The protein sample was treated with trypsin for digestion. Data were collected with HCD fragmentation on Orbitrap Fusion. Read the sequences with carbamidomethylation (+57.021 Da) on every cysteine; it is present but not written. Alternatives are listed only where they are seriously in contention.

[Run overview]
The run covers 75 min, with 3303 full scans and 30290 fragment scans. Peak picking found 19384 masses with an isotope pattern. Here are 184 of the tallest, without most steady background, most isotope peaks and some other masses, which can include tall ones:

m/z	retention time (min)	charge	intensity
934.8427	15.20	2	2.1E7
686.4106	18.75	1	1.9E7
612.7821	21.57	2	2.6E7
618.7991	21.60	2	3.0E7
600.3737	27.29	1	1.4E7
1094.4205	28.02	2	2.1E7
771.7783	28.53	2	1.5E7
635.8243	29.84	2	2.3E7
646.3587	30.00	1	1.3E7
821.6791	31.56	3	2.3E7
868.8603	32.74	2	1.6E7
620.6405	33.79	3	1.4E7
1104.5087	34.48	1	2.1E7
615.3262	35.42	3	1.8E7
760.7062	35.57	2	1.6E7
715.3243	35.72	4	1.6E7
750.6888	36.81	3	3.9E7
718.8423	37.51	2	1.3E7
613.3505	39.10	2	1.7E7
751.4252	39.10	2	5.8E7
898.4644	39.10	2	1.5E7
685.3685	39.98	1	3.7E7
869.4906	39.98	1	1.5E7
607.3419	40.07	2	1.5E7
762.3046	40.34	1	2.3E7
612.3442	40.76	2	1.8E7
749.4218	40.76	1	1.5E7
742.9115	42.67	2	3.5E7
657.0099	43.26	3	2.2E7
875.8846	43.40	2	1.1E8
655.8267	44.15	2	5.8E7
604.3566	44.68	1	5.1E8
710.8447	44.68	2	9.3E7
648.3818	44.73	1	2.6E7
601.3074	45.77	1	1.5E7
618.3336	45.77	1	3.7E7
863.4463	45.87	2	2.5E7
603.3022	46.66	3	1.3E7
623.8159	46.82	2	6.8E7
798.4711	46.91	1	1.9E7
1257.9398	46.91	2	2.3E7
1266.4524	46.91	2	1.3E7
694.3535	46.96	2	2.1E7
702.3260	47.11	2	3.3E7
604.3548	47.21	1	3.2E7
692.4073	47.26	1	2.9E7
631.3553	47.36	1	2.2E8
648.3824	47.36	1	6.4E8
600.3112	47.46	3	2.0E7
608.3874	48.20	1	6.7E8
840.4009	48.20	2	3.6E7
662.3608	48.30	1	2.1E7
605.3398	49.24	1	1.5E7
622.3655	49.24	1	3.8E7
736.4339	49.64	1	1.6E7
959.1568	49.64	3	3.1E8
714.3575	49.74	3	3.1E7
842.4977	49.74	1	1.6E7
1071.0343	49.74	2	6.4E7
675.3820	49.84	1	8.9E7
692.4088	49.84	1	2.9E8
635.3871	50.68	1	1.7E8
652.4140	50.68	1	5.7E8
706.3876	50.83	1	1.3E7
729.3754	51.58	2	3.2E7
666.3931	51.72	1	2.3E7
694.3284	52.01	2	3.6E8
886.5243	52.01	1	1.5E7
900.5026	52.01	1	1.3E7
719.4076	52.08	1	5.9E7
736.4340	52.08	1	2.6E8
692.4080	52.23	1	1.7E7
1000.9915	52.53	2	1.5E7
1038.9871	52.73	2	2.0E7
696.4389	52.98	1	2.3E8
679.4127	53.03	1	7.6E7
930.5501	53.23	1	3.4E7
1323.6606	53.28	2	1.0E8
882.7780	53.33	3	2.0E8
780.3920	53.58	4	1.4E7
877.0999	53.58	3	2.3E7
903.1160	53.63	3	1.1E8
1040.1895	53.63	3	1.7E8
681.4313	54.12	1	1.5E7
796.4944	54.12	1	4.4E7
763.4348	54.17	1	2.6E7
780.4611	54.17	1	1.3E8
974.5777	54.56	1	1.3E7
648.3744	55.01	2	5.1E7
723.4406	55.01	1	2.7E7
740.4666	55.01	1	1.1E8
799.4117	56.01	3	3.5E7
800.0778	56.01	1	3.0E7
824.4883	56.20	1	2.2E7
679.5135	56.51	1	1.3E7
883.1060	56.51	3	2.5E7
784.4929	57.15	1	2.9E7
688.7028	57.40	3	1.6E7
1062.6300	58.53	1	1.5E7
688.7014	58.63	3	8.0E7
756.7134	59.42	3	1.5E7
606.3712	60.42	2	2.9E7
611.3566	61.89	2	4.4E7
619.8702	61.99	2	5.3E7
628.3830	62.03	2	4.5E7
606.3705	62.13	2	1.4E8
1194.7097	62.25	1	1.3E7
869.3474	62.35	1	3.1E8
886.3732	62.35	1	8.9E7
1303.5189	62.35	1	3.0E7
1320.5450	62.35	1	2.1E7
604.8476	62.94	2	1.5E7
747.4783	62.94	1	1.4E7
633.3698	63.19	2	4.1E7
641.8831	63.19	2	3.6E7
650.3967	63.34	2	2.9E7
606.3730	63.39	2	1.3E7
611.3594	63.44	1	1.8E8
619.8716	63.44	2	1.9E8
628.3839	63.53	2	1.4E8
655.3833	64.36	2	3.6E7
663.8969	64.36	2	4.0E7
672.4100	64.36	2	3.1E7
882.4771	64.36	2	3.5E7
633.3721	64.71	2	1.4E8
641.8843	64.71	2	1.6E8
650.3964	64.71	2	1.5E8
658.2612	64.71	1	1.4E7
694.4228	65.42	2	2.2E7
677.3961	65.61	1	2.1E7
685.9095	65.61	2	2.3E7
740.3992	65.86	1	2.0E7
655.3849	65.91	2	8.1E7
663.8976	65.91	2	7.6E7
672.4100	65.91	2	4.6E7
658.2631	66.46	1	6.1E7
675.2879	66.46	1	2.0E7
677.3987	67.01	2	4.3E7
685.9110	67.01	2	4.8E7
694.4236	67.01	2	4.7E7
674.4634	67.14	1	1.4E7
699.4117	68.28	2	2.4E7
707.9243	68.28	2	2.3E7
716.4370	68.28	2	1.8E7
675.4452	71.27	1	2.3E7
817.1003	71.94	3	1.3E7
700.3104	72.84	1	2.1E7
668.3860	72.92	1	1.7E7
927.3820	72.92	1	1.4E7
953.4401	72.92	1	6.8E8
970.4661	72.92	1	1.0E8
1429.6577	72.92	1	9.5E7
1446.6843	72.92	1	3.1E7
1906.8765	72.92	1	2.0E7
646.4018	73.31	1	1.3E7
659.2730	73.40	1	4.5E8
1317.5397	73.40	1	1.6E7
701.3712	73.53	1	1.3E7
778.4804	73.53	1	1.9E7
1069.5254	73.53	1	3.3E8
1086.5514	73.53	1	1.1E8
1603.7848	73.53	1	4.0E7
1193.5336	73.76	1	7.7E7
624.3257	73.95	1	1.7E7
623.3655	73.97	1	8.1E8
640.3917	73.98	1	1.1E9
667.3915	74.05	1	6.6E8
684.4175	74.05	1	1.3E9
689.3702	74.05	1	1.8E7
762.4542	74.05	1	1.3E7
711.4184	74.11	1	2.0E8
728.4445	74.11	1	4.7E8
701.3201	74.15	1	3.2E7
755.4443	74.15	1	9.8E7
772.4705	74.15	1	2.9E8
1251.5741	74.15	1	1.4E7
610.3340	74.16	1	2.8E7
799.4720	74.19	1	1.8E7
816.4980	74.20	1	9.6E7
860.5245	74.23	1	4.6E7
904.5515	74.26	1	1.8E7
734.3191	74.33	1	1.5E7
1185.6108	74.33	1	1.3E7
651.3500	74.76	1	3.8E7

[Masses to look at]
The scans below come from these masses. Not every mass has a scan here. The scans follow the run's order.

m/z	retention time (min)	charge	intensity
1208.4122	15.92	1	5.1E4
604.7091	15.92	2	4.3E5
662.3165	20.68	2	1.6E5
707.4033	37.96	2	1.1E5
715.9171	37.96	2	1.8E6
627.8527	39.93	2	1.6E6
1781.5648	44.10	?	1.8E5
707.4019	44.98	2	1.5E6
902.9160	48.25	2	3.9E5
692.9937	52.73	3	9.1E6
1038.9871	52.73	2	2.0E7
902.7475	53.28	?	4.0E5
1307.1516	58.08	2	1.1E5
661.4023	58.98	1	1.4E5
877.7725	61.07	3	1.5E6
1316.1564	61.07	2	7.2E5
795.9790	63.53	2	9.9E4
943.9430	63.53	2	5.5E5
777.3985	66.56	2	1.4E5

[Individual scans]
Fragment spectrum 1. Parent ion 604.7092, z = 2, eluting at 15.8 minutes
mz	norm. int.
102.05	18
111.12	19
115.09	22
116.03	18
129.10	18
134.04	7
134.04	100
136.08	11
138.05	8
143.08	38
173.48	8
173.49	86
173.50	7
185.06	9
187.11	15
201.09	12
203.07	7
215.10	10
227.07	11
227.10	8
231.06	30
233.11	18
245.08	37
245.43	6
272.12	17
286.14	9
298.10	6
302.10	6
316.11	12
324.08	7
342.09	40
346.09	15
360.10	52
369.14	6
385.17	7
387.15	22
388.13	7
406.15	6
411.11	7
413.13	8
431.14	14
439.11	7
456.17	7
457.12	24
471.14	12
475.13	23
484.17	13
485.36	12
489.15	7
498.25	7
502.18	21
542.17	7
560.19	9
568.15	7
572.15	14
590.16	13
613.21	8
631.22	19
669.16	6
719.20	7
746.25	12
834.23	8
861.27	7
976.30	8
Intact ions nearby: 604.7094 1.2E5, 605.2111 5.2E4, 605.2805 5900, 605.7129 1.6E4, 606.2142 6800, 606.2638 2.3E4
Best hit: AAEDDEDDDVD (0.99)
Peak assignments: 134.04 = y1 | 360.10 = internal EDD | 342.09 = internal EDD-18 | 143.08 = b2 | 475.13 = internal DDED | 115.09 = a2 | 387.15 = b4 | 502.18 = b5 | 631.22 = b6 | 116.03 = y1-18 | 102.05 = imm E | 233.11 = y2 | 272.12 = b3 | 346.09 = internal DDD | 431.14 = internal AEDD | 484.17 = b5-18 | 746.25 = b7 | 316.11 = internal AED | 215.10 = y2-18 | 560.19 = y5-18 | 613.21 = b6-18 | 976.30 = b9 | 489.15 = internal EDDE | 861.27 = b8 | 298.10 = internal AED-18 | 369.14 = b4-18

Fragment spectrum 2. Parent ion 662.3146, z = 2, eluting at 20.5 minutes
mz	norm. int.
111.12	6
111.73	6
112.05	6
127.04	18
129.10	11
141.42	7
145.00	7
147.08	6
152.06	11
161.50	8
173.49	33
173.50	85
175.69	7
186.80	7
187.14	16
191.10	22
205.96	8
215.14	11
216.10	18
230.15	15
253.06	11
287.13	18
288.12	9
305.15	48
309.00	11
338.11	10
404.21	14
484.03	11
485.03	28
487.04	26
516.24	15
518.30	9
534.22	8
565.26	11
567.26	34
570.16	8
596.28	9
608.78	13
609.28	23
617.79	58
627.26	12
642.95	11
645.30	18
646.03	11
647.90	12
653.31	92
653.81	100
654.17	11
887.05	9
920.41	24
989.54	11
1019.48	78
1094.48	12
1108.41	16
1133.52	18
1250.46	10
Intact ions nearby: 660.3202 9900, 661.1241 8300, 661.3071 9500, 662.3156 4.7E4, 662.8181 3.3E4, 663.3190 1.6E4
Best hit: TKNGDSGM[Oxidation]LVNTA (0.99)
Peak assignments: 653.81 = precursor-17^2+ | 653.31 = precursor-18^2+ | 1019.48 = b10 | 617.79 = b12^2+ | 305.15 = y3 | 567.26 = b11^2+ | 920.41 = b9 | 609.28 = b12-17^2+ | 191.10 = y2 | 287.13 = y3-18 | 216.10 = internal NT | 1133.52 = b11 | 230.15 = b2 | 516.24 = b5 | 404.21 = y4 | 608.78 = b12-18^2+ | 1094.48 = y11 | 288.12 = y3-17

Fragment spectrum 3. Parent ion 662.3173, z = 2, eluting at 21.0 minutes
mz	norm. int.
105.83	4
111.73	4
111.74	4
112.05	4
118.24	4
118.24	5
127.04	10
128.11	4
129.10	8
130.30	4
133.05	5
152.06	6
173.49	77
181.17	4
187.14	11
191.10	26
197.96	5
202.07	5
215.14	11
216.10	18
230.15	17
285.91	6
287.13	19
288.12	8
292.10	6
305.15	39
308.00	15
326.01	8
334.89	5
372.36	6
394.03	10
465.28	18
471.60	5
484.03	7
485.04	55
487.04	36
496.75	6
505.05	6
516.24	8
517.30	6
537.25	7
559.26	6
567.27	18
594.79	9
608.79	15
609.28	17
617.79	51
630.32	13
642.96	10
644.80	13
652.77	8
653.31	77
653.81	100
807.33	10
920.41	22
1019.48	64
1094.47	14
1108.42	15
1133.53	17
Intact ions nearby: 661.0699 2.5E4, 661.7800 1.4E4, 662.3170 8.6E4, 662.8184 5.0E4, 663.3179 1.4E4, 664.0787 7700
The same precursor as scan 2. The peaks in common include that scan's b9, b10, b11, b11^2+, b12^2+, y2, y3 and y11.
Best hit: TKNGDSGM[Oxidation]LVNTA (0.99)
Peak assignments: 653.81 = precursor-17^2+ | 653.31 = precursor-18^2+ | 1019.48 = b10 | 617.79 = b12^2+ | 305.15 = y3 | 191.10 = y2 | 920.41 = b9 | 287.13 = y3-18 | 567.27 = b11^2+ | 216.10 = internal NT | 230.15 = b2 | 609.28 = b12-17^2+ | 1133.53 = b11 | 608.79 = b12-18^2+ | 1094.47 = y11 | 630.32 = precursor-64^2+ | 807.33 = b8 | 516.24 = b5 | 288.12 = y3-17 | 517.30 = y5

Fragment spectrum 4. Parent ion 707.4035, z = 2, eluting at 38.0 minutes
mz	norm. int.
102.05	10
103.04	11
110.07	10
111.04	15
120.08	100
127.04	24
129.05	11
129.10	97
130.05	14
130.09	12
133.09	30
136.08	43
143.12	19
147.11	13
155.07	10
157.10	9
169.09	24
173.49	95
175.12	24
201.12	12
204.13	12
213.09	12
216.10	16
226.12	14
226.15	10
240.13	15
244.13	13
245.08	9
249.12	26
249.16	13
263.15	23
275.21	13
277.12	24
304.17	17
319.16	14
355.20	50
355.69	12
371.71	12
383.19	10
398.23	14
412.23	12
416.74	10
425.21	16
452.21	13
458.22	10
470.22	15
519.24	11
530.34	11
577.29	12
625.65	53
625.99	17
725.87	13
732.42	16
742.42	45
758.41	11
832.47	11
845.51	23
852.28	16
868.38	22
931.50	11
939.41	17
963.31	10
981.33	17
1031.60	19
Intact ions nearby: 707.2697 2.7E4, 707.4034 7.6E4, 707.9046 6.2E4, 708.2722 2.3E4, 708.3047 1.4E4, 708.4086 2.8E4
Best hit: [Gln->pyro-Glu]-QTGISVLNTEIKK (0.90)
Peak assignments: 129.10 = y1-18 | 355.20 = a4 | 845.51 = y7 | 1031.60 = y9 | 732.42 = y6 | 470.22 = b5 | 147.11 = y1 | 452.21 = b5-18 | 275.21 = y2 | 213.09 = b2 | 130.09 = y1-17 | 383.19 = b4 | 102.05 = imm E

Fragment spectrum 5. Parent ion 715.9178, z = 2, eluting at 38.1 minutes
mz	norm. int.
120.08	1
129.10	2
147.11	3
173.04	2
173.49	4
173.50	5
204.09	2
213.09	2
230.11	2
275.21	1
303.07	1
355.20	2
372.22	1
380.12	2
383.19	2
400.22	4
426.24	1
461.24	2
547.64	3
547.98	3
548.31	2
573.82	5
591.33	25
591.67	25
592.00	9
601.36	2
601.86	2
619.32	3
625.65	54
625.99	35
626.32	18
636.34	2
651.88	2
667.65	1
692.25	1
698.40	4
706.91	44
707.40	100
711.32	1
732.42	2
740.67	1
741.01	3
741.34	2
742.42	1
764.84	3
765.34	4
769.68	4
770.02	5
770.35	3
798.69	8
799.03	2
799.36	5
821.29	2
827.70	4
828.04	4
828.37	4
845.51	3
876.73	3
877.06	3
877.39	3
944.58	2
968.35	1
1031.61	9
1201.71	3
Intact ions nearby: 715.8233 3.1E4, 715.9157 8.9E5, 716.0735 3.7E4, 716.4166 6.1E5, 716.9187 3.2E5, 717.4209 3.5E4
Relative to scan 4, the neutral mass is about 17.03 Da heavier. Shared peaks include scan 4's y1, y2, y6, y7 and y9. Shifted by that mass: that scan's b2 to 230.11, b4 to 400.22.
Best hit: QTGISVLNTEIKK (0.99)
Peak assignments: 707.40 = precursor-17^2+ | 706.91 = precursor-18^2+ | 1031.61 = y9 | 400.22 = b4 | 1201.71 = y11 | 845.51 = y7 | 147.11 = y1 | 230.11 = b2 | 732.42 = y6 | 601.86 = y11^2+ isotope | 944.58 = y8 | 651.88 = y12^2+ | 383.19 = b4-17 | 213.09 = b2-17 | 601.36 = y11^2+ | 129.10 = y1-18 | 372.22 = a4 | 275.21 = y2

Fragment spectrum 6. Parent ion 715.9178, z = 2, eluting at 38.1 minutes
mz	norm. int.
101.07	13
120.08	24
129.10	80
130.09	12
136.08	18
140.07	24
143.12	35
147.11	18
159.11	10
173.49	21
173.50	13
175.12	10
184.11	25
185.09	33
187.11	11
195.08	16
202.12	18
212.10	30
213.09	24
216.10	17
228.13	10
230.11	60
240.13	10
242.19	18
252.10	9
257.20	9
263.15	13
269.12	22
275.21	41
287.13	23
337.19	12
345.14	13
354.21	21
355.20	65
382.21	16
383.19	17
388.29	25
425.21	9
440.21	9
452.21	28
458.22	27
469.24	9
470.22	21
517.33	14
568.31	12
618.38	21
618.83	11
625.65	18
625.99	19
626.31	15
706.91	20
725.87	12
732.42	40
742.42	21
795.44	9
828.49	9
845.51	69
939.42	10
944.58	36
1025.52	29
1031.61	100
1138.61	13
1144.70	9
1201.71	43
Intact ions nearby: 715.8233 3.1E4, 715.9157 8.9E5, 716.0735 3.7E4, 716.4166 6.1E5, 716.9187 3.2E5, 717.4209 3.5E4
Same precursor as scan 5 and at about the same time. Recurring here: scan 5's b2, y1, y2, y6, y7, y8, y9 and y11.
Best hit: QTGISVLNTEIKK (0.99)
Peak assignments: 1031.61 = y9 | 129.10 = y1-18 | 845.51 = y7 | 230.11 = b2 | 1201.71 = y11 | 275.21 = y2 | 732.42 = y6 | 944.58 = y8 | 212.10 = b2-18 | 1025.52 = b10-18 | 458.22 = internal LNTE | 388.29 = y3 | 213.09 = b2-17 | 287.13 = b3 | 269.12 = b3-18 | 618.38 = y5 | 470.22 = b5-17 | 706.91 = precursor-18^2+ | 147.11 = y1 | 242.19 = internal IK | 202.12 = a2 | 216.10 = internal NT | 383.19 = b4-17 | 382.21 = b4-18 | 517.33 = y4 | 101.07 = a1 | 1138.61 = b11-18 | 345.14 = internal NTE | 568.31 = b6-18 | 130.09 = y1-17 | 187.11 = internal SV | 228.13 = internal LN | 159.11 = internal SV-28 | 1144.70 = y10 | 257.20 = y2-18 | 795.44 = b8-18 | 469.24 = b5-18 | 828.49 = y7-17

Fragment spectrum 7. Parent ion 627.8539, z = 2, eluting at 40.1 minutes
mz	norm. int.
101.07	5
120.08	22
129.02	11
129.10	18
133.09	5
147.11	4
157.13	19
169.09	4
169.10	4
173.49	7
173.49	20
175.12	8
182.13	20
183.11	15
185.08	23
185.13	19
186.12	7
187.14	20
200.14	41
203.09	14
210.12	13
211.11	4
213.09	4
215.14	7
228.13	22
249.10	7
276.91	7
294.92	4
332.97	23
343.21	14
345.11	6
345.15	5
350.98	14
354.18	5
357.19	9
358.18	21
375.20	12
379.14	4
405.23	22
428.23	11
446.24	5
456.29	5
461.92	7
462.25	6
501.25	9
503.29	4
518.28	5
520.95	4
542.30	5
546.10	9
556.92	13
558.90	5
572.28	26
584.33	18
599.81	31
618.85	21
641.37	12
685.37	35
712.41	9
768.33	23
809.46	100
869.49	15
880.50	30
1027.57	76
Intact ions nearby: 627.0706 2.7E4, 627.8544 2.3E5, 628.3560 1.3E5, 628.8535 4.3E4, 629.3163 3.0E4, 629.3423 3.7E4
Best hit: QVFAPANALPAR (0.99)
Peak assignments: 809.46 = y8 | 1027.57 = y10 | 200.14 = a2 | 880.50 = y9 | 228.13 = b2 | 120.08 = imm F | 405.23 = y8^2+ | 358.18 = b3-17 | 618.85 = precursor-18^2+ | 185.13 = internal AL | 157.13 = internal AL-28 | 343.21 = y3 | 210.12 = b2-18 | 641.37 = y6 | 375.20 = b3 | 428.23 = b4-18 | 712.41 = y7 | 357.19 = b3-18 | 175.12 = y1 | 456.29 = y4 | 101.07 = a1 | 446.24 = b4 | 354.18 = internal APAN | 211.11 = b2-17 | 169.10 = internal AP

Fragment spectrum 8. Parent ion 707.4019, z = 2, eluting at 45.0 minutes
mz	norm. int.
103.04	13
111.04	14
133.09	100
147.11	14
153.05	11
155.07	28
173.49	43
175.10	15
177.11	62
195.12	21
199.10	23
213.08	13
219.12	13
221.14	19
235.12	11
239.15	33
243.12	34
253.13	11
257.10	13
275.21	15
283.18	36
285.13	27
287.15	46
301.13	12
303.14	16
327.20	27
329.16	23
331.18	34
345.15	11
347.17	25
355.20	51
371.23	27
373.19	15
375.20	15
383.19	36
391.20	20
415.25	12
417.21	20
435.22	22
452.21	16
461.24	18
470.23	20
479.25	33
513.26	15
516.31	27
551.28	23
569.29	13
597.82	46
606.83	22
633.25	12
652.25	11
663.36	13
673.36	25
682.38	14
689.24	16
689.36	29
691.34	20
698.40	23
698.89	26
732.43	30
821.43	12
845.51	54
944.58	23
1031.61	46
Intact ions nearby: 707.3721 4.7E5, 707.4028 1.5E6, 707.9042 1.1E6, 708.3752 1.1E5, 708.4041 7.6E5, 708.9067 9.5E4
Same precursor as scan 4, but 7 min later. Shared peaks include that scan's b4, b5, y1, y2, y6, y7 and y9.
Best hit: [Gln->pyro-Glu]-QTGISVLNTEIKK (0.99)
Peak assignments: 845.51 = y7 | 355.20 = a4 | 1031.61 = y9 | 383.19 = b4 | 732.43 = y6 | 371.23 = internal EIK | 516.31 = y9^2+ | 327.20 = internal VLN | 698.89 = precursor-17^2+ | 551.28 = b6-18 | 944.58 = y8 | 698.40 = precursor-18^2+ | 470.23 = b5 | 452.21 = b5-18 | 275.21 = y2 | 147.11 = y1 | 682.38 = b7 | 569.29 = b6

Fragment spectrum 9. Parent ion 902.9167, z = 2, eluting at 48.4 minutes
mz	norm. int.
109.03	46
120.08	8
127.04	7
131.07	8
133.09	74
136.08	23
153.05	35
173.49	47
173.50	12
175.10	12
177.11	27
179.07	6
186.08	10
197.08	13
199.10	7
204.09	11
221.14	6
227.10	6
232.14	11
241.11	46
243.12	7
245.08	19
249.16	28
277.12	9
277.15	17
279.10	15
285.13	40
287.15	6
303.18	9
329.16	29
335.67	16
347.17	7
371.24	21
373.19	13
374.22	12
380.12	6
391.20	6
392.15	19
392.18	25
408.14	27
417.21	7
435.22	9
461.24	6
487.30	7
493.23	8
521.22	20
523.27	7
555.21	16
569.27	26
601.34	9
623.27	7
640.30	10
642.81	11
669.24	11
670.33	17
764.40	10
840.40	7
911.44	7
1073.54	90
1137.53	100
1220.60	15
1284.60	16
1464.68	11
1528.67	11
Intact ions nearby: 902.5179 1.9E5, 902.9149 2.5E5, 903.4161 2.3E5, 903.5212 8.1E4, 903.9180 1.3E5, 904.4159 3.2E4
Best hit: IYDEFPEM[Oxidation]YNLAAGR (0.99)
Peak assignments: 1137.53 = y10 | 1073.54 = y10-64 | 249.16 = a2 | 408.14 = internal YDE | 569.27 = y10^2+ | 392.18 = b3 | 136.08 = imm Y | 521.22 = b4 | 392.15 = internal DEF | 277.15 = b2 | 1284.60 = y11 | 555.21 = internal YDEF | 1220.60 = y11-64 | 374.22 = y4 | 642.81 = y11^2+ | 232.14 = y2 | 1528.67 = y13 | 1464.68 = y13-64 | 764.40 = y7 | 601.34 = y6 | 303.18 = y3 | 493.23 = a4 | 120.08 = imm F | 911.44 = y8 | 487.30 = y5 | 391.20 = internal YNL

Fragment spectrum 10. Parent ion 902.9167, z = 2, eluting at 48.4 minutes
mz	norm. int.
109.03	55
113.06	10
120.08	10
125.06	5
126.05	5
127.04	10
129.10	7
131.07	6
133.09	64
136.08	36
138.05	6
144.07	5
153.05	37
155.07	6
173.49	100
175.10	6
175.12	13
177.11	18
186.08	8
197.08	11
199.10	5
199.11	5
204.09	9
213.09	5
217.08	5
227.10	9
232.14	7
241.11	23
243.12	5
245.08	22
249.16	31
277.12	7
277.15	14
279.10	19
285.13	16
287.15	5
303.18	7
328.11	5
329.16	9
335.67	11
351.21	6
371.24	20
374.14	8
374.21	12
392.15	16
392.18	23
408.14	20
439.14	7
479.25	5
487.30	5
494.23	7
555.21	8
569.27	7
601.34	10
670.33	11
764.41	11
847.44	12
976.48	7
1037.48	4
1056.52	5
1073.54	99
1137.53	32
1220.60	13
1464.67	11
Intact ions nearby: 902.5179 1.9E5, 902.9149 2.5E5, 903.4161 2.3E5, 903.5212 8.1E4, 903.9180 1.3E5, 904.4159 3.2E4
The same precursor as scan 9 and at about the same time. Shared peaks include that scan's y2, y3, y4, y5, y6, y7, y10 and y10^2+.
Best hit: IYDEFPEM[Oxidation]YNLAAGR (0.90); alternatively IYDEFP[Oxidation]EMYNLAAGR (0.05)
Too few site-determining ions to place the modification firmly.
Peak assignments (top candidate): 1073.54 = y10-64 | 136.08 = imm Y | 1137.53 = y10 | 249.16 = a2 | 392.18 = b3 | 408.14 = internal YDE | 392.15 = internal DEF | 277.15 = b2 | 1220.60 = y11-64 | 175.12 = y1 | 847.44 = y8-64 | 374.21 = y4 | 1464.67 = y13-64 | 764.41 = y7 | 120.08 = imm F | 601.34 = y6 | 555.21 = internal YDEF | 374.14 = internal PEM[Oxidation] | 303.18 = y3 | 569.27 = y10^2+ | 232.14 = y2 | 487.30 = y5

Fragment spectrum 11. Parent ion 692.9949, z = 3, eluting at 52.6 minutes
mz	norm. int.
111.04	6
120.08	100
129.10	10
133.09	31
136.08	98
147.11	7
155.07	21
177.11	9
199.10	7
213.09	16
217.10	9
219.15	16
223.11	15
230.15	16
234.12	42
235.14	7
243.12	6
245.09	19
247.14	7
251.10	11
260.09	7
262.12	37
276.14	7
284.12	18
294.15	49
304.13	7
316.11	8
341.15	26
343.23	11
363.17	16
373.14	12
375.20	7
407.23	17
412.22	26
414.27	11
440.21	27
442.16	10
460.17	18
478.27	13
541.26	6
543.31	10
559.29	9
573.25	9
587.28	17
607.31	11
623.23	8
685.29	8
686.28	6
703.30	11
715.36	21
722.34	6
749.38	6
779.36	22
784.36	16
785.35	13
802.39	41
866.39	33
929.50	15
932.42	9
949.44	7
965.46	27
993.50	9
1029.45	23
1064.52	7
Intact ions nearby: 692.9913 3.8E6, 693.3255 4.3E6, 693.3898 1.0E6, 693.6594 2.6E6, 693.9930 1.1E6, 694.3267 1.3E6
Best hit: NFTPDAGVFVYSGDEAIM[Oxidation]K (0.99)
Peak assignments: 120.08 = imm F | 136.08 = imm Y | 294.15 = y2 | 234.12 = a2 | 262.12 = b2 | 866.39 = y8 | 440.21 = internal PDAGV | 965.46 = y9-64 | 341.15 = internal PDAG | 1029.45 = y9 | 779.36 = y7 | 715.36 = y7-64 | 245.09 = b2-17 | 284.12 = internal PDA | 407.23 = y3 | 587.28 = internal PDAGVF | 363.17 = b3 | 219.15 = internal VF-28 | 213.09 = internal PD | 784.36 = b8-18 | 230.15 = y2-64 | 223.11 = internal YS-28 | 478.27 = y4 | 373.14 = internal GDEA | 703.30 = b7 | 251.10 = internal YS | 607.31 = y5 | 414.27 = y4-64 | 343.23 = y3-64 | 129.10 = y1-18 | 543.31 = y5-64 | 685.29 = b7-18 | 316.11 = internal DEA | 247.14 = internal VF | 260.09 = internal SGD | 375.20 = internal AGVF | 147.11 = y1 | 276.14 = y2-18 | 949.44 = b9 | 1064.52 = y10-64 | 686.28 = b7-17 | 722.34 = y6

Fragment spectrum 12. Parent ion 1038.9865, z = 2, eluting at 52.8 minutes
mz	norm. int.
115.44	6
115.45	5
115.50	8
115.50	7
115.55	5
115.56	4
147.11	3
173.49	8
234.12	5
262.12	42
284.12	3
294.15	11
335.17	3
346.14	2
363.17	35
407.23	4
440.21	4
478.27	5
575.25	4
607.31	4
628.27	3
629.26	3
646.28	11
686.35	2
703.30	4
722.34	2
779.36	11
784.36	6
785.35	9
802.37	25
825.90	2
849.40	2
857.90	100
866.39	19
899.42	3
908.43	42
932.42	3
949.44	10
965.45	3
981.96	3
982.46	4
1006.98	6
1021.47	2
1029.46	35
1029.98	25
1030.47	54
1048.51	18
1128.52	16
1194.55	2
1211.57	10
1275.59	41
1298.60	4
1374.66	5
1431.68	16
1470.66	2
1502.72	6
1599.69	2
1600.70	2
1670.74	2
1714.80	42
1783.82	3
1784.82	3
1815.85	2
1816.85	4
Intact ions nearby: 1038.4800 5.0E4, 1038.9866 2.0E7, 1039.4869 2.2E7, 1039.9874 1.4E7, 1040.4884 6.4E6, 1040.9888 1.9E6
The same neutral mass as scan 11, at another charge and at about the same time. The peaks in common include scan 11's y2, y3, y4, y5, y6, y7, y8 and y9.
Best hit: NFTPDAGVFVYSGDEAIM[Oxidation]K (0.99)
Peak assignments: 857.90 = y16^2+ | 1030.47 = precursor-17^2+ | 1714.80 = y16 | 262.12 = b2 | 908.43 = y17^2+ | 1275.59 = y11 | 363.17 = b3 | 1029.46 = y9 | 1029.98 = precursor-18^2+ | 802.37 = b8 | 866.39 = y8 | 1048.51 = b10 | 1128.52 = y10 | 1431.68 = y13 | 646.28 = b6 | 779.36 = y7 | 294.15 = y2 | 1211.57 = b11 | 949.44 = b9 | 785.35 = b8-17 | 1502.72 = y14 | 784.36 = b8-18 | 1006.98 = precursor-64^2+ | 234.12 = a2 | 1374.66 = y12 | 478.27 = y4 | 607.31 = y5 | 703.30 = b7 | 407.23 = y3 | 575.25 = b5 | 982.46 = y18^2+ isotope | 1298.60 = b12 | 440.21 = internal PDAGV | 1816.85 = y17 isotope | 1784.82 = b17 isotope | 147.11 = y1 | 899.42 = y17-18^2+ | 981.96 = y18^2+ | 932.42 = b9-17 | 628.27 = b6-18 | 1783.82 = b17 | 335.17 = a3 | 284.12 = internal PDA | 629.26 = b6-17 | 965.45 = y9-64 | 1815.85 = y17 | 1670.74 = b16 | 1600.70 = b15 isotope | 1194.55 = b11-17 | 346.14 = b3-17 | 722.34 = y6 | 825.90 = y16-64^2+ | 1599.69 = b15 | 1470.66 = b14

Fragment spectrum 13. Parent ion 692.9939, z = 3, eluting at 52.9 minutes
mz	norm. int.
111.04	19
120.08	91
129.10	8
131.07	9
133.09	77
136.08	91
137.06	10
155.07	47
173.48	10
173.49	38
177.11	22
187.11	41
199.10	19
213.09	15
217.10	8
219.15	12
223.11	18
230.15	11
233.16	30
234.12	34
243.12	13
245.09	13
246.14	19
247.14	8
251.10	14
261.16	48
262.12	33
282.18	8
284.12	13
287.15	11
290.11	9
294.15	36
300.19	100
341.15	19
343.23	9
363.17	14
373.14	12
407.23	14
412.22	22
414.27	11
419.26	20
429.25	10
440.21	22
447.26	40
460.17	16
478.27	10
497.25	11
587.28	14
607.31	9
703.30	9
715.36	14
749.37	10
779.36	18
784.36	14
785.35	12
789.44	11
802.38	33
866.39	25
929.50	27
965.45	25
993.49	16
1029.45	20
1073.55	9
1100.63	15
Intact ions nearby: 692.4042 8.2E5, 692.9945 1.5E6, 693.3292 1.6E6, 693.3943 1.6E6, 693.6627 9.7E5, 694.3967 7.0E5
The same neutral mass as scan 12, in a different charge state and at about the same time. The peaks in common include scan 12's b7, y2, y3, y4, y5, y7, y8 and y9.
Best hit: NFTPDAGVFVYSGDEAIM[Oxidation]K (0.99)
Peak assignments: 136.08 = imm Y | 120.08 = imm F | 294.15 = y2 | 234.12 = a2 | 262.12 = b2 | 965.45 = y9-64 | 866.39 = y8 | 440.21 = internal PDAGV | 1029.45 = y9 | 341.15 = internal PDAG | 779.36 = y7 | 715.36 = y7-64 | 363.17 = b3 | 407.23 = y3 | 587.28 = internal PDAGVF | 784.36 = b8-18 | 284.12 = internal PDA | 245.09 = b2-17 | 373.14 = internal GDEA | 230.15 = y2-64 | 414.27 = y4-64 | 478.27 = y4 | 607.31 = y5 | 703.30 = b7 | 343.23 = y3-64 | 129.10 = y1-18

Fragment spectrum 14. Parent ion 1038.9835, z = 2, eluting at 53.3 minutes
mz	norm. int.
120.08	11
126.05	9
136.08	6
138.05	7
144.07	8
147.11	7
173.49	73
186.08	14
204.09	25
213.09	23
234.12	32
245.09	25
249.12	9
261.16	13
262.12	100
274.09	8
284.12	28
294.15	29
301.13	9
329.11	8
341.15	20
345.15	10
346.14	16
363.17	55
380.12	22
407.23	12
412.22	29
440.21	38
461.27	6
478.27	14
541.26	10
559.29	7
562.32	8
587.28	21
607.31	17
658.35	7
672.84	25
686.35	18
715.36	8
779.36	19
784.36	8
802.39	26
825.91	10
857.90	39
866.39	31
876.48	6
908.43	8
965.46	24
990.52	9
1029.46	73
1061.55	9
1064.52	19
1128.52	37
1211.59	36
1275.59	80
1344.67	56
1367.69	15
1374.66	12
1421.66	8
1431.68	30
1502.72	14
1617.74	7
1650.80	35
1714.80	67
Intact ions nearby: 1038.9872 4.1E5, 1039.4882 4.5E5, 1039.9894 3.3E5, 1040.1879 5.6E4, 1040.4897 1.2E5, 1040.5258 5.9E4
The same precursor as scan 12. Shared peaks include that scan's y10, y11, y12, y13, y14, y16, y16^2+ and y17^2+.
Best hit: NFTPDAGVFVYSGDEAIM[Oxidation]K (0.99)
Peak assignments: 262.12 = b2 | 1275.59 = y11 | 1029.46 = y9 | 1714.80 = y16 | 363.17 = b3 | 857.90 = y16^2+ | 440.21 = internal PDAGV | 1128.52 = y10 | 1211.59 = y11-64 | 1650.80 = y16-64 | 234.12 = a2 | 866.39 = y8 | 1431.68 = y13 | 294.15 = y2 | 284.12 = internal PDA | 802.39 = y8-64 | 245.09 = b2-17 | 965.46 = y9-64 | 213.09 = internal PD | 587.28 = internal PDAGVF | 341.15 = internal PDAG | 779.36 = y7 | 1064.52 = y10-64 | 607.31 = y5 | 346.14 = b3-17 | 1367.69 = y13-64 | 478.27 = y4 | 1502.72 = y14 | 1374.66 = y12 | 407.23 = y3 | 120.08 = imm F | 825.91 = y16-64^2+ | 345.15 = b3-18 | 249.12 = internal FT | 715.36 = y7-64 | 908.43 = y17^2+ | 784.36 = b8-18 | 147.11 = y1 | 1617.74 = y15 | 136.08 = imm Y

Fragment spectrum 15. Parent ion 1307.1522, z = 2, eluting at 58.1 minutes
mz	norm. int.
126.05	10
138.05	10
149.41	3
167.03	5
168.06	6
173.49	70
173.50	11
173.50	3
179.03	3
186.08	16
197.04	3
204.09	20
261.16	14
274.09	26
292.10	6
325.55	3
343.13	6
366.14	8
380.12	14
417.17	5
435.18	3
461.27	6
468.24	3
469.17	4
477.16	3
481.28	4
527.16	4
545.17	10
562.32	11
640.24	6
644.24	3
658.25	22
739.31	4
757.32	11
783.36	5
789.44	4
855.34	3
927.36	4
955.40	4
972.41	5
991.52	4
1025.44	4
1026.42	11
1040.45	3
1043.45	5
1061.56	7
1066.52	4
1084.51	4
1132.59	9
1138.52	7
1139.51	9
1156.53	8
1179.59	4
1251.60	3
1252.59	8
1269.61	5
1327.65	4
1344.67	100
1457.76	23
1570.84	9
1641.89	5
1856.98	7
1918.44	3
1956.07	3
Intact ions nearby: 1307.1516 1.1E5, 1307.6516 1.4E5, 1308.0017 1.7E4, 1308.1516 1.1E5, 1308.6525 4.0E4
Best hit: N[Ammonia-loss]GDSGMLVNTALLPDAANSNITSIGGK (0.65)
Peak assignments: 1344.67 = y14 | 1457.76 = y15 | 658.25 = b7 | 261.16 = y3 | 1026.42 = b11-17 | 757.32 = b8 | 562.32 = y6 | 545.17 = b6 | 1132.59 = y12 | 1570.84 = y16 | 1139.51 = b12-17 | 1156.53 = b12 | 1252.59 = b13-17 | 1138.52 = b12-18 | 1856.98 = y19 | 1061.56 = y11 | 640.24 = b7-18 | 461.27 = y5 | 1641.89 = y17 | 1269.61 = b13 | 972.41 = b10 | 1043.45 = b11 | 739.31 = b8-18 | 1025.44 = b11-18 | 789.44 = y8 | 527.16 = b6-18 | 1327.65 = y14-17 | 1251.60 = b13-18

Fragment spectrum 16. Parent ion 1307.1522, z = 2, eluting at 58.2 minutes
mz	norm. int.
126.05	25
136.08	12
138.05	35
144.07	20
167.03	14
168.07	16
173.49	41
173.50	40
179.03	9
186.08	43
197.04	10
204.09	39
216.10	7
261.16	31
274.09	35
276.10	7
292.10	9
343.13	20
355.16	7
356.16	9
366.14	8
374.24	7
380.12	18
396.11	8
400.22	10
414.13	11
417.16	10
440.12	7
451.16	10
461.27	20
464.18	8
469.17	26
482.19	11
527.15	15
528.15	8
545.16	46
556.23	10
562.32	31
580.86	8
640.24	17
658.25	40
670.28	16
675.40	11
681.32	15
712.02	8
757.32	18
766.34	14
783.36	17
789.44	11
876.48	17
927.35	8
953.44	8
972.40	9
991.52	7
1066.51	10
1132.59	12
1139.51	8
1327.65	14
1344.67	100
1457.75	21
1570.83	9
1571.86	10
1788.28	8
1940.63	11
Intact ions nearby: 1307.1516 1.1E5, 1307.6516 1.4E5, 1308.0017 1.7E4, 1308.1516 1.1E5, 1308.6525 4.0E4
Best hit: N[Ammonia-loss]GDSGMLVNTALLPDAANSNITSIGGK (0.70)
Peak assignments: 1344.67 = y14 | 545.16 = b6 | 658.25 = b7 | 562.32 = y6 | 261.16 = y3 | 1457.75 = y15 | 461.27 = y5 | 757.32 = b8 | 876.48 = y9 | 640.24 = b7-18 | 527.15 = b6-18 | 1327.65 = y14-17 | 1132.59 = y12 | 675.40 = y7 | 789.44 = y8 | 414.13 = b5 | 400.22 = internal NTAL | 556.23 = internal PDAANS | 972.40 = b10 | 1570.83 = y16 | 396.11 = b5-18 | 1139.51 = b12-17 | 216.10 = internal NT | 355.16 = internal PDAA | 374.24 = y4 | 276.10 = internal SGM

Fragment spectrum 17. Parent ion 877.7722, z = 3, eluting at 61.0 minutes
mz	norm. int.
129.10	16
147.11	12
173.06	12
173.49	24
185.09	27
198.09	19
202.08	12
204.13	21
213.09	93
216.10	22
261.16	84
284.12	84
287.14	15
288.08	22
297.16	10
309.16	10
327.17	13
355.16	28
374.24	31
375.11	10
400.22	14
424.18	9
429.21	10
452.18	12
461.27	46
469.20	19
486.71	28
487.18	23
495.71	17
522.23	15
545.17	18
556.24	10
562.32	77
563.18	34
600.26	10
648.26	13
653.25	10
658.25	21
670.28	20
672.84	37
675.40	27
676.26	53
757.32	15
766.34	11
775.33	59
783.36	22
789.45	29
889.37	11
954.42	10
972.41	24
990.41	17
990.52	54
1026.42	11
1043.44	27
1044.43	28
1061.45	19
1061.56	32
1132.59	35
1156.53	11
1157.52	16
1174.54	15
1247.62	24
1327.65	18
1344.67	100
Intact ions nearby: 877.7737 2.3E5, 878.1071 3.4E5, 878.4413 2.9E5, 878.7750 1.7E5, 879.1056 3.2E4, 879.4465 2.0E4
Best hit: N[Deamidated]GDSGMLVNTALLPDAANSNITSIGGK (0.98)
Peak assignments: 1344.67 = y14 | 213.09 = internal PD | 261.16 = y3 | 284.12 = internal PDA | 562.32 = y6 | 775.33 = b8 | 990.52 = y10 | 676.26 = b7 | 461.27 = y5 | 672.84 = y14^2+ | 1132.59 = y12 | 563.18 = b6 | 1061.56 = y11 | 374.24 = y4 | 789.45 = y8 | 355.16 = internal PDAA | 1044.43 = b11-17 | 675.40 = y7 | 185.09 = internal PD-28 | 1043.44 = b11-18 | 1247.62 = y13 | 972.41 = b10-18 | 288.08 = b3 | 216.10 = internal NT | 204.13 = y2 | 658.25 = b7-18 | 1061.45 = b11 | 198.09 = internal NT-18 | 469.20 = internal PDAAN | 1327.65 = y14-17 | 545.17 = b6-18 | 990.41 = b10 | 129.10 = y1-18 | 1157.52 = b12-17 | 1174.54 = b12 | 757.32 = b8-18 | 287.14 = internal NTA | 400.22 = internal NTAL | 648.26 = a7 | 173.06 = b2 | 202.08 = internal NS | 147.11 = y1 | 889.37 = b9 | 1156.53 = b12-18 | 556.24 = internal PDAANS | 429.21 = internal NSNI | 375.11 = b4

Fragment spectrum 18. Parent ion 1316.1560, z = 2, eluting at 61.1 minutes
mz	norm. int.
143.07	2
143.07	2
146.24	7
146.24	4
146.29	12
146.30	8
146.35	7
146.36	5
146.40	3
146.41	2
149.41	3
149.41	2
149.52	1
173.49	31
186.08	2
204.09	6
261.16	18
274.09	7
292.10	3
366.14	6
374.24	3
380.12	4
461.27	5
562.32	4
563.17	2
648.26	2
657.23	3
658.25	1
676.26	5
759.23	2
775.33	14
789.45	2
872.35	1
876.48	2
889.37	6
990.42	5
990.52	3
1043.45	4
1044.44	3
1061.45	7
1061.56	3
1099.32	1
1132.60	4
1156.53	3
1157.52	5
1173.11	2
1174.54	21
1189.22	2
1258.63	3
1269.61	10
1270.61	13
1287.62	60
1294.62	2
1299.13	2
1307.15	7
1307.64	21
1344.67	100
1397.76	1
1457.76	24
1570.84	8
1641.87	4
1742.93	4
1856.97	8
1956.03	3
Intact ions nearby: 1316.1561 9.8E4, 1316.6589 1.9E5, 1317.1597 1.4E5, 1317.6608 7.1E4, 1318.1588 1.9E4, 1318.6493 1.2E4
The same neutral mass as scan 17, at another charge and at about the same time. Recurring here: that scan's y4, y5, y6, y8, y10, y11, y12 and y14.
Best hit: N[Deamidated]GDSGMLVNTALLPDAANSNITSIGGK (0.90)
Peak assignments: 1344.67 = y14 | 1287.62 = b13 | 1457.76 = y15 | 1174.54 = b12 | 1307.64 = precursor-17^2+ | 261.16 = y3 | 775.33 = b8 | 1270.61 = b13-17 | 1269.61 = b13-18 | 1570.84 = y16 | 1856.97 = y19 | 1061.45 = b11 | 1307.15 = precursor-18^2+ | 889.37 = b9 | 1157.52 = b12-17 | 990.42 = b10 | 676.26 = b7 | 461.27 = y5 | 562.32 = y6 | 1132.60 = y12 | 1641.87 = y17 | 1043.45 = b11-18 | 1742.93 = y18 | 990.52 = y10 | 1258.63 = y26^2+ | 1061.56 = y11 | 1156.53 = b12-18 | 374.24 = y4 | 1044.44 = b11-17 | 1956.03 = y20 | 563.17 = b6 | 789.45 = y8 | 876.48 = y9 | 648.26 = a7 | 658.25 = b7-18 | 872.35 = b9-17

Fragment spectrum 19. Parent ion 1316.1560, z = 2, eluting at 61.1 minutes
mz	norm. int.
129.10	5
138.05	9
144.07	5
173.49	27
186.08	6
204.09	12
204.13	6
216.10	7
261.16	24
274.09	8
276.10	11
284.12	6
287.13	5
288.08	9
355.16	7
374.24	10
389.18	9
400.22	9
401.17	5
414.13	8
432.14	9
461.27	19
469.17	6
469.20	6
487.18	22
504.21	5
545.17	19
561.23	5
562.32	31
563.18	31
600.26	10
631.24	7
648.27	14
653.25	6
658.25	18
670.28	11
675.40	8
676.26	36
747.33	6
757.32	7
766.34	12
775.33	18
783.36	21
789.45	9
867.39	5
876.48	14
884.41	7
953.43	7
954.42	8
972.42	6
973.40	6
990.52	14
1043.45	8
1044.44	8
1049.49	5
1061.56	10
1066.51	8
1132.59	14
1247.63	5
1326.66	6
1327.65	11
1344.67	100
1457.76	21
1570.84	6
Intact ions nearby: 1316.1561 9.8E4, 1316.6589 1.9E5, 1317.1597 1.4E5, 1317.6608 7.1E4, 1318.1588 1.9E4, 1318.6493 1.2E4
The same precursor as scan 18 and at about the same time. Recurring here: that scan's y8, y9, y10, y11, y12, y14, y15 and y16.
Best hit: N[Deamidated]GDSGMLVNTALLPDAANSNITSIGGK (0.98)
Peak assignments: 1344.67 = y14 | 676.26 = b7 | 562.32 = y6 | 563.18 = b6 | 261.16 = y3 | 1457.76 = y15 | 545.17 = b6-18 | 461.27 = y5 | 658.25 = b7-18 | 775.33 = b8 | 876.48 = y9 | 990.52 = y10 | 1132.59 = y12 | 648.27 = a7 | 1327.65 = y14-17 | 276.10 = internal SGM | 1061.56 = y11 | 374.24 = y4 | 389.18 = internal SGML | 288.08 = b3 | 432.14 = b5 | 789.45 = y8 | 400.22 = internal NTAL | 675.40 = y7 | 1043.45 = b11-18 | 1044.44 = b11-17 | 414.13 = b5-18 | 355.16 = internal PDAA | 216.10 = internal NT | 757.32 = b8-18 | 284.12 = internal PDA | 747.33 = a8 | 204.13 = y2 | 469.20 = internal PDAAN | 972.42 = b10-18 | 973.40 = b10-17 | 1326.66 = y14-18 | 1570.84 = y16 | 129.10 = y1-18 | 1247.63 = y13 | 287.13 = internal NTA

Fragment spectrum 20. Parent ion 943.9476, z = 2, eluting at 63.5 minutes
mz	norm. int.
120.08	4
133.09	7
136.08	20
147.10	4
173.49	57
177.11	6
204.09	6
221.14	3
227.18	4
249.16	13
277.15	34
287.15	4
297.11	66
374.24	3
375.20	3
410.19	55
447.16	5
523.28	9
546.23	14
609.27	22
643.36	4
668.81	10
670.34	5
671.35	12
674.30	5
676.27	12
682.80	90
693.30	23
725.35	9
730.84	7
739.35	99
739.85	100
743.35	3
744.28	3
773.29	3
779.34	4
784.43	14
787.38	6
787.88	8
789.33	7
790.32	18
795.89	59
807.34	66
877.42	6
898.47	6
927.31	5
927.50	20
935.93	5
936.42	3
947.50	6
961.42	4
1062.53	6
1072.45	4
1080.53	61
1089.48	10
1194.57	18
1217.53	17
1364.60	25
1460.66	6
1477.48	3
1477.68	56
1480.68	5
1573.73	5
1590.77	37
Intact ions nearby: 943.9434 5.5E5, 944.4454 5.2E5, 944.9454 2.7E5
Best hit: M[Oxidation]GAGNVFNPGQQFILYD (0.99)
Peak assignments: 297.11 = y2 | 807.34 = b8 | 1080.53 = y9 | 1477.68 = b14 | 410.19 = y3 | 1590.77 = b15 | 277.15 = internal LY | 1364.60 = b13 | 693.30 = b7 | 136.08 = imm Y | 1194.57 = y10 | 790.32 = b8-17 | 1217.53 = b12 | 546.23 = b6 | 249.16 = internal LY-28 | 671.35 = internal PGQQFI | 676.27 = b7-17 | 1089.48 = b11 | 523.28 = y4 | 789.33 = b8-18 | 1460.66 = b14-17 | 1062.53 = y9-18 | 670.34 = y5 | 447.16 = b5 | 1573.73 = b15-17 | 961.42 = b10 | 227.18 = internal IL | 779.34 = a8 | 1072.45 = b11-17 | 120.08 = imm F | 374.24 = internal FIL

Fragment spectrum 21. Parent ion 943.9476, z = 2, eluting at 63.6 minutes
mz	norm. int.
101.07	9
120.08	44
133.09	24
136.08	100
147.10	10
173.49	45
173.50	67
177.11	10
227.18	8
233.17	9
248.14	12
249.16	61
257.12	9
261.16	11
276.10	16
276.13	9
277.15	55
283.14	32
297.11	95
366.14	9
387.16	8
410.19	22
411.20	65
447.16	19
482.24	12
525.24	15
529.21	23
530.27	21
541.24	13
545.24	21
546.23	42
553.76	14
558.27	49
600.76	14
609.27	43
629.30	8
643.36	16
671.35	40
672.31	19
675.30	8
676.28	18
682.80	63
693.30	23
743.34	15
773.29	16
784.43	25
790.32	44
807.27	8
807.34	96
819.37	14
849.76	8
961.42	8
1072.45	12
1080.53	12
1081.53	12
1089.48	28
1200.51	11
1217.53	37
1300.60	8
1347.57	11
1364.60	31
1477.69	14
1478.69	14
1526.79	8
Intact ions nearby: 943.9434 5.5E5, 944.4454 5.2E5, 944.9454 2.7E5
Same precursor as scan 20 and at about the same time. Recurring here: that scan's b10, b11, b12, b13, b14, y2, y3 and y9.
Best hit: M[Oxidation]GAGNVFNPGQQFILYD (0.99)
Peak assignments: 136.08 = imm Y | 807.34 = b8 | 297.11 = y2 | 411.20 = internal PGQQ | 249.16 = internal LY-28 | 277.15 = internal LY | 558.27 = internal PGQQF | 120.08 = imm F | 790.32 = b8-17 | 546.23 = b6 | 671.35 = internal PGQQFI | 1217.53 = b12 | 283.14 = internal PGQ | 1364.60 = b13 | 1089.48 = b11 | 529.21 = b6-17 | 693.30 = b7 | 410.19 = y3 | 447.16 = b5 | 676.28 = b7-17 | 276.10 = b3 | 743.34 = b8-64 | 1478.69 = b14 isotope | 1477.69 = b14 | 1081.53 = y9 isotope | 1080.53 = y9 | 248.14 = internal QF-28 | 482.24 = b6-64 | 1072.45 = b11-17 | 1347.57 = b13-17 | 261.16 = internal FI | 1200.51 = b12-17 | 276.13 = internal QF | 233.17 = internal FI-28 | 257.12 = internal QQ | 101.07 = imm Q | 227.18 = internal IL | 629.30 = b7-64 | 961.42 = b10

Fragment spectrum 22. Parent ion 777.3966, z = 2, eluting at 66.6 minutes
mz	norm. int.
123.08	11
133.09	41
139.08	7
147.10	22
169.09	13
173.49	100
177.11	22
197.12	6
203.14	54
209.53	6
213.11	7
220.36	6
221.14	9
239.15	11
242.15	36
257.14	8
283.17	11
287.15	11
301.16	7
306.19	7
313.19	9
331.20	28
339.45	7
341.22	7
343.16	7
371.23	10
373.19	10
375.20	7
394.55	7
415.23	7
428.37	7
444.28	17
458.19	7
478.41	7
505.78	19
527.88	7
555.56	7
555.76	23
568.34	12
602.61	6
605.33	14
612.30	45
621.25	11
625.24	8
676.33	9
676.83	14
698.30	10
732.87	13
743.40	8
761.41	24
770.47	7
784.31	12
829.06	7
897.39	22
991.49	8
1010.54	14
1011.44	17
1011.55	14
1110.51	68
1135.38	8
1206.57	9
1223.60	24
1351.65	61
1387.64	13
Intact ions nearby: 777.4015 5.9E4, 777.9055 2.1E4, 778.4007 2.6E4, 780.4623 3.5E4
Best hit: AAAEDYYLNVIQIA (0.99)
Peak assignments: 1110.51 = b10 | 1351.65 = b12 | 203.14 = y2 | 331.20 = y3 | 1223.60 = b11 | 897.39 = b8 | 444.28 = y4 | 1011.44 = b9 | 784.31 = b7 | 621.25 = b6 | 1206.57 = b11-17 | 313.19 = y3-18 | 341.22 = internal VIQ | 770.47 = y7 | 458.19 = b5 | 343.16 = b4

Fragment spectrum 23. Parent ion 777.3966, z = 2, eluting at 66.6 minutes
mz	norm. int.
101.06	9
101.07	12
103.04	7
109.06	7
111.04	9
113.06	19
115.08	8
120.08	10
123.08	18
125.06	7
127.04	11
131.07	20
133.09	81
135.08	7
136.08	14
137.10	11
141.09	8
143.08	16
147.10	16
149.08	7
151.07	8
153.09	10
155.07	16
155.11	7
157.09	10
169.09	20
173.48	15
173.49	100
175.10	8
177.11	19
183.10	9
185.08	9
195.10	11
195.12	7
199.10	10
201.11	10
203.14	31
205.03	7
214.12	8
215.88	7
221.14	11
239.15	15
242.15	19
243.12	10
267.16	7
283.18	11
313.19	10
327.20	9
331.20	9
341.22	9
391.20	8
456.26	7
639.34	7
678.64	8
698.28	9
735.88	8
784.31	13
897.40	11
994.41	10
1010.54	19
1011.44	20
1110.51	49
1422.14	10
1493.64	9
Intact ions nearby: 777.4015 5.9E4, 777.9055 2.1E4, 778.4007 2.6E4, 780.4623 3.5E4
Same precursor as scan 22 and at about the same time. The peaks in common include that scan's b7, b8, b9, b10, y2 and y3.
Best hit: AAAEDYYLNVIQIA (0.99)
Peak assignments: 1110.51 = b10 | 203.14 = y2 | 1011.44 = b9 | 143.08 = b2 | 136.08 = imm Y | 784.31 = b7 | 101.07 = imm Q | 897.40 = b8 | 313.19 = y3-18 | 994.41 = b9-17 | 331.20 = y3 | 214.12 = b3

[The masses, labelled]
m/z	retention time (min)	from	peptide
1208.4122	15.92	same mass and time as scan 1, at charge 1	AAEDDEDDDVD
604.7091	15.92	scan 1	AAEDDEDDDVD
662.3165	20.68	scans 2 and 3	TKNGDSGM[Oxidation]LVNTA
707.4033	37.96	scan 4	[Gln->pyro-Glu]-QTGISVLNTEIKK
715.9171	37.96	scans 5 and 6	QTGISVLNTEIKK
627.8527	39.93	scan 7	QVFAPANALPAR
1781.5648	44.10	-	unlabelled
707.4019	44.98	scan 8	[Gln->pyro-Glu]-QTGISVLNTEIKK
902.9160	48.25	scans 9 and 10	IYDEFPEM[Oxidation]YNLAAGR
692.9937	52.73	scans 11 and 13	NFTPDAGVFVYSGDEAIM[Oxidation]K
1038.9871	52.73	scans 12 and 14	NFTPDAGVFVYSGDEAIM[Oxidation]K
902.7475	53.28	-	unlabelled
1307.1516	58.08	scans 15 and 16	N[Ammonia-loss]GDSGMLVNTALLPDAANSNITSIGGK (uncertain)
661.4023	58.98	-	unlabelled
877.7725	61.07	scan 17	N[Deamidated]GDSGMLVNTALLPDAANSNITSIGGK
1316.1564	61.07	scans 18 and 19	N[Deamidated]GDSGMLVNTALLPDAANSNITSIGGK
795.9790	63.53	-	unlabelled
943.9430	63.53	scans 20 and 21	M[Oxidation]GAGNVFNPGQQFILYD
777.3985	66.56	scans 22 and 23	AAAEDYYLNVIQIA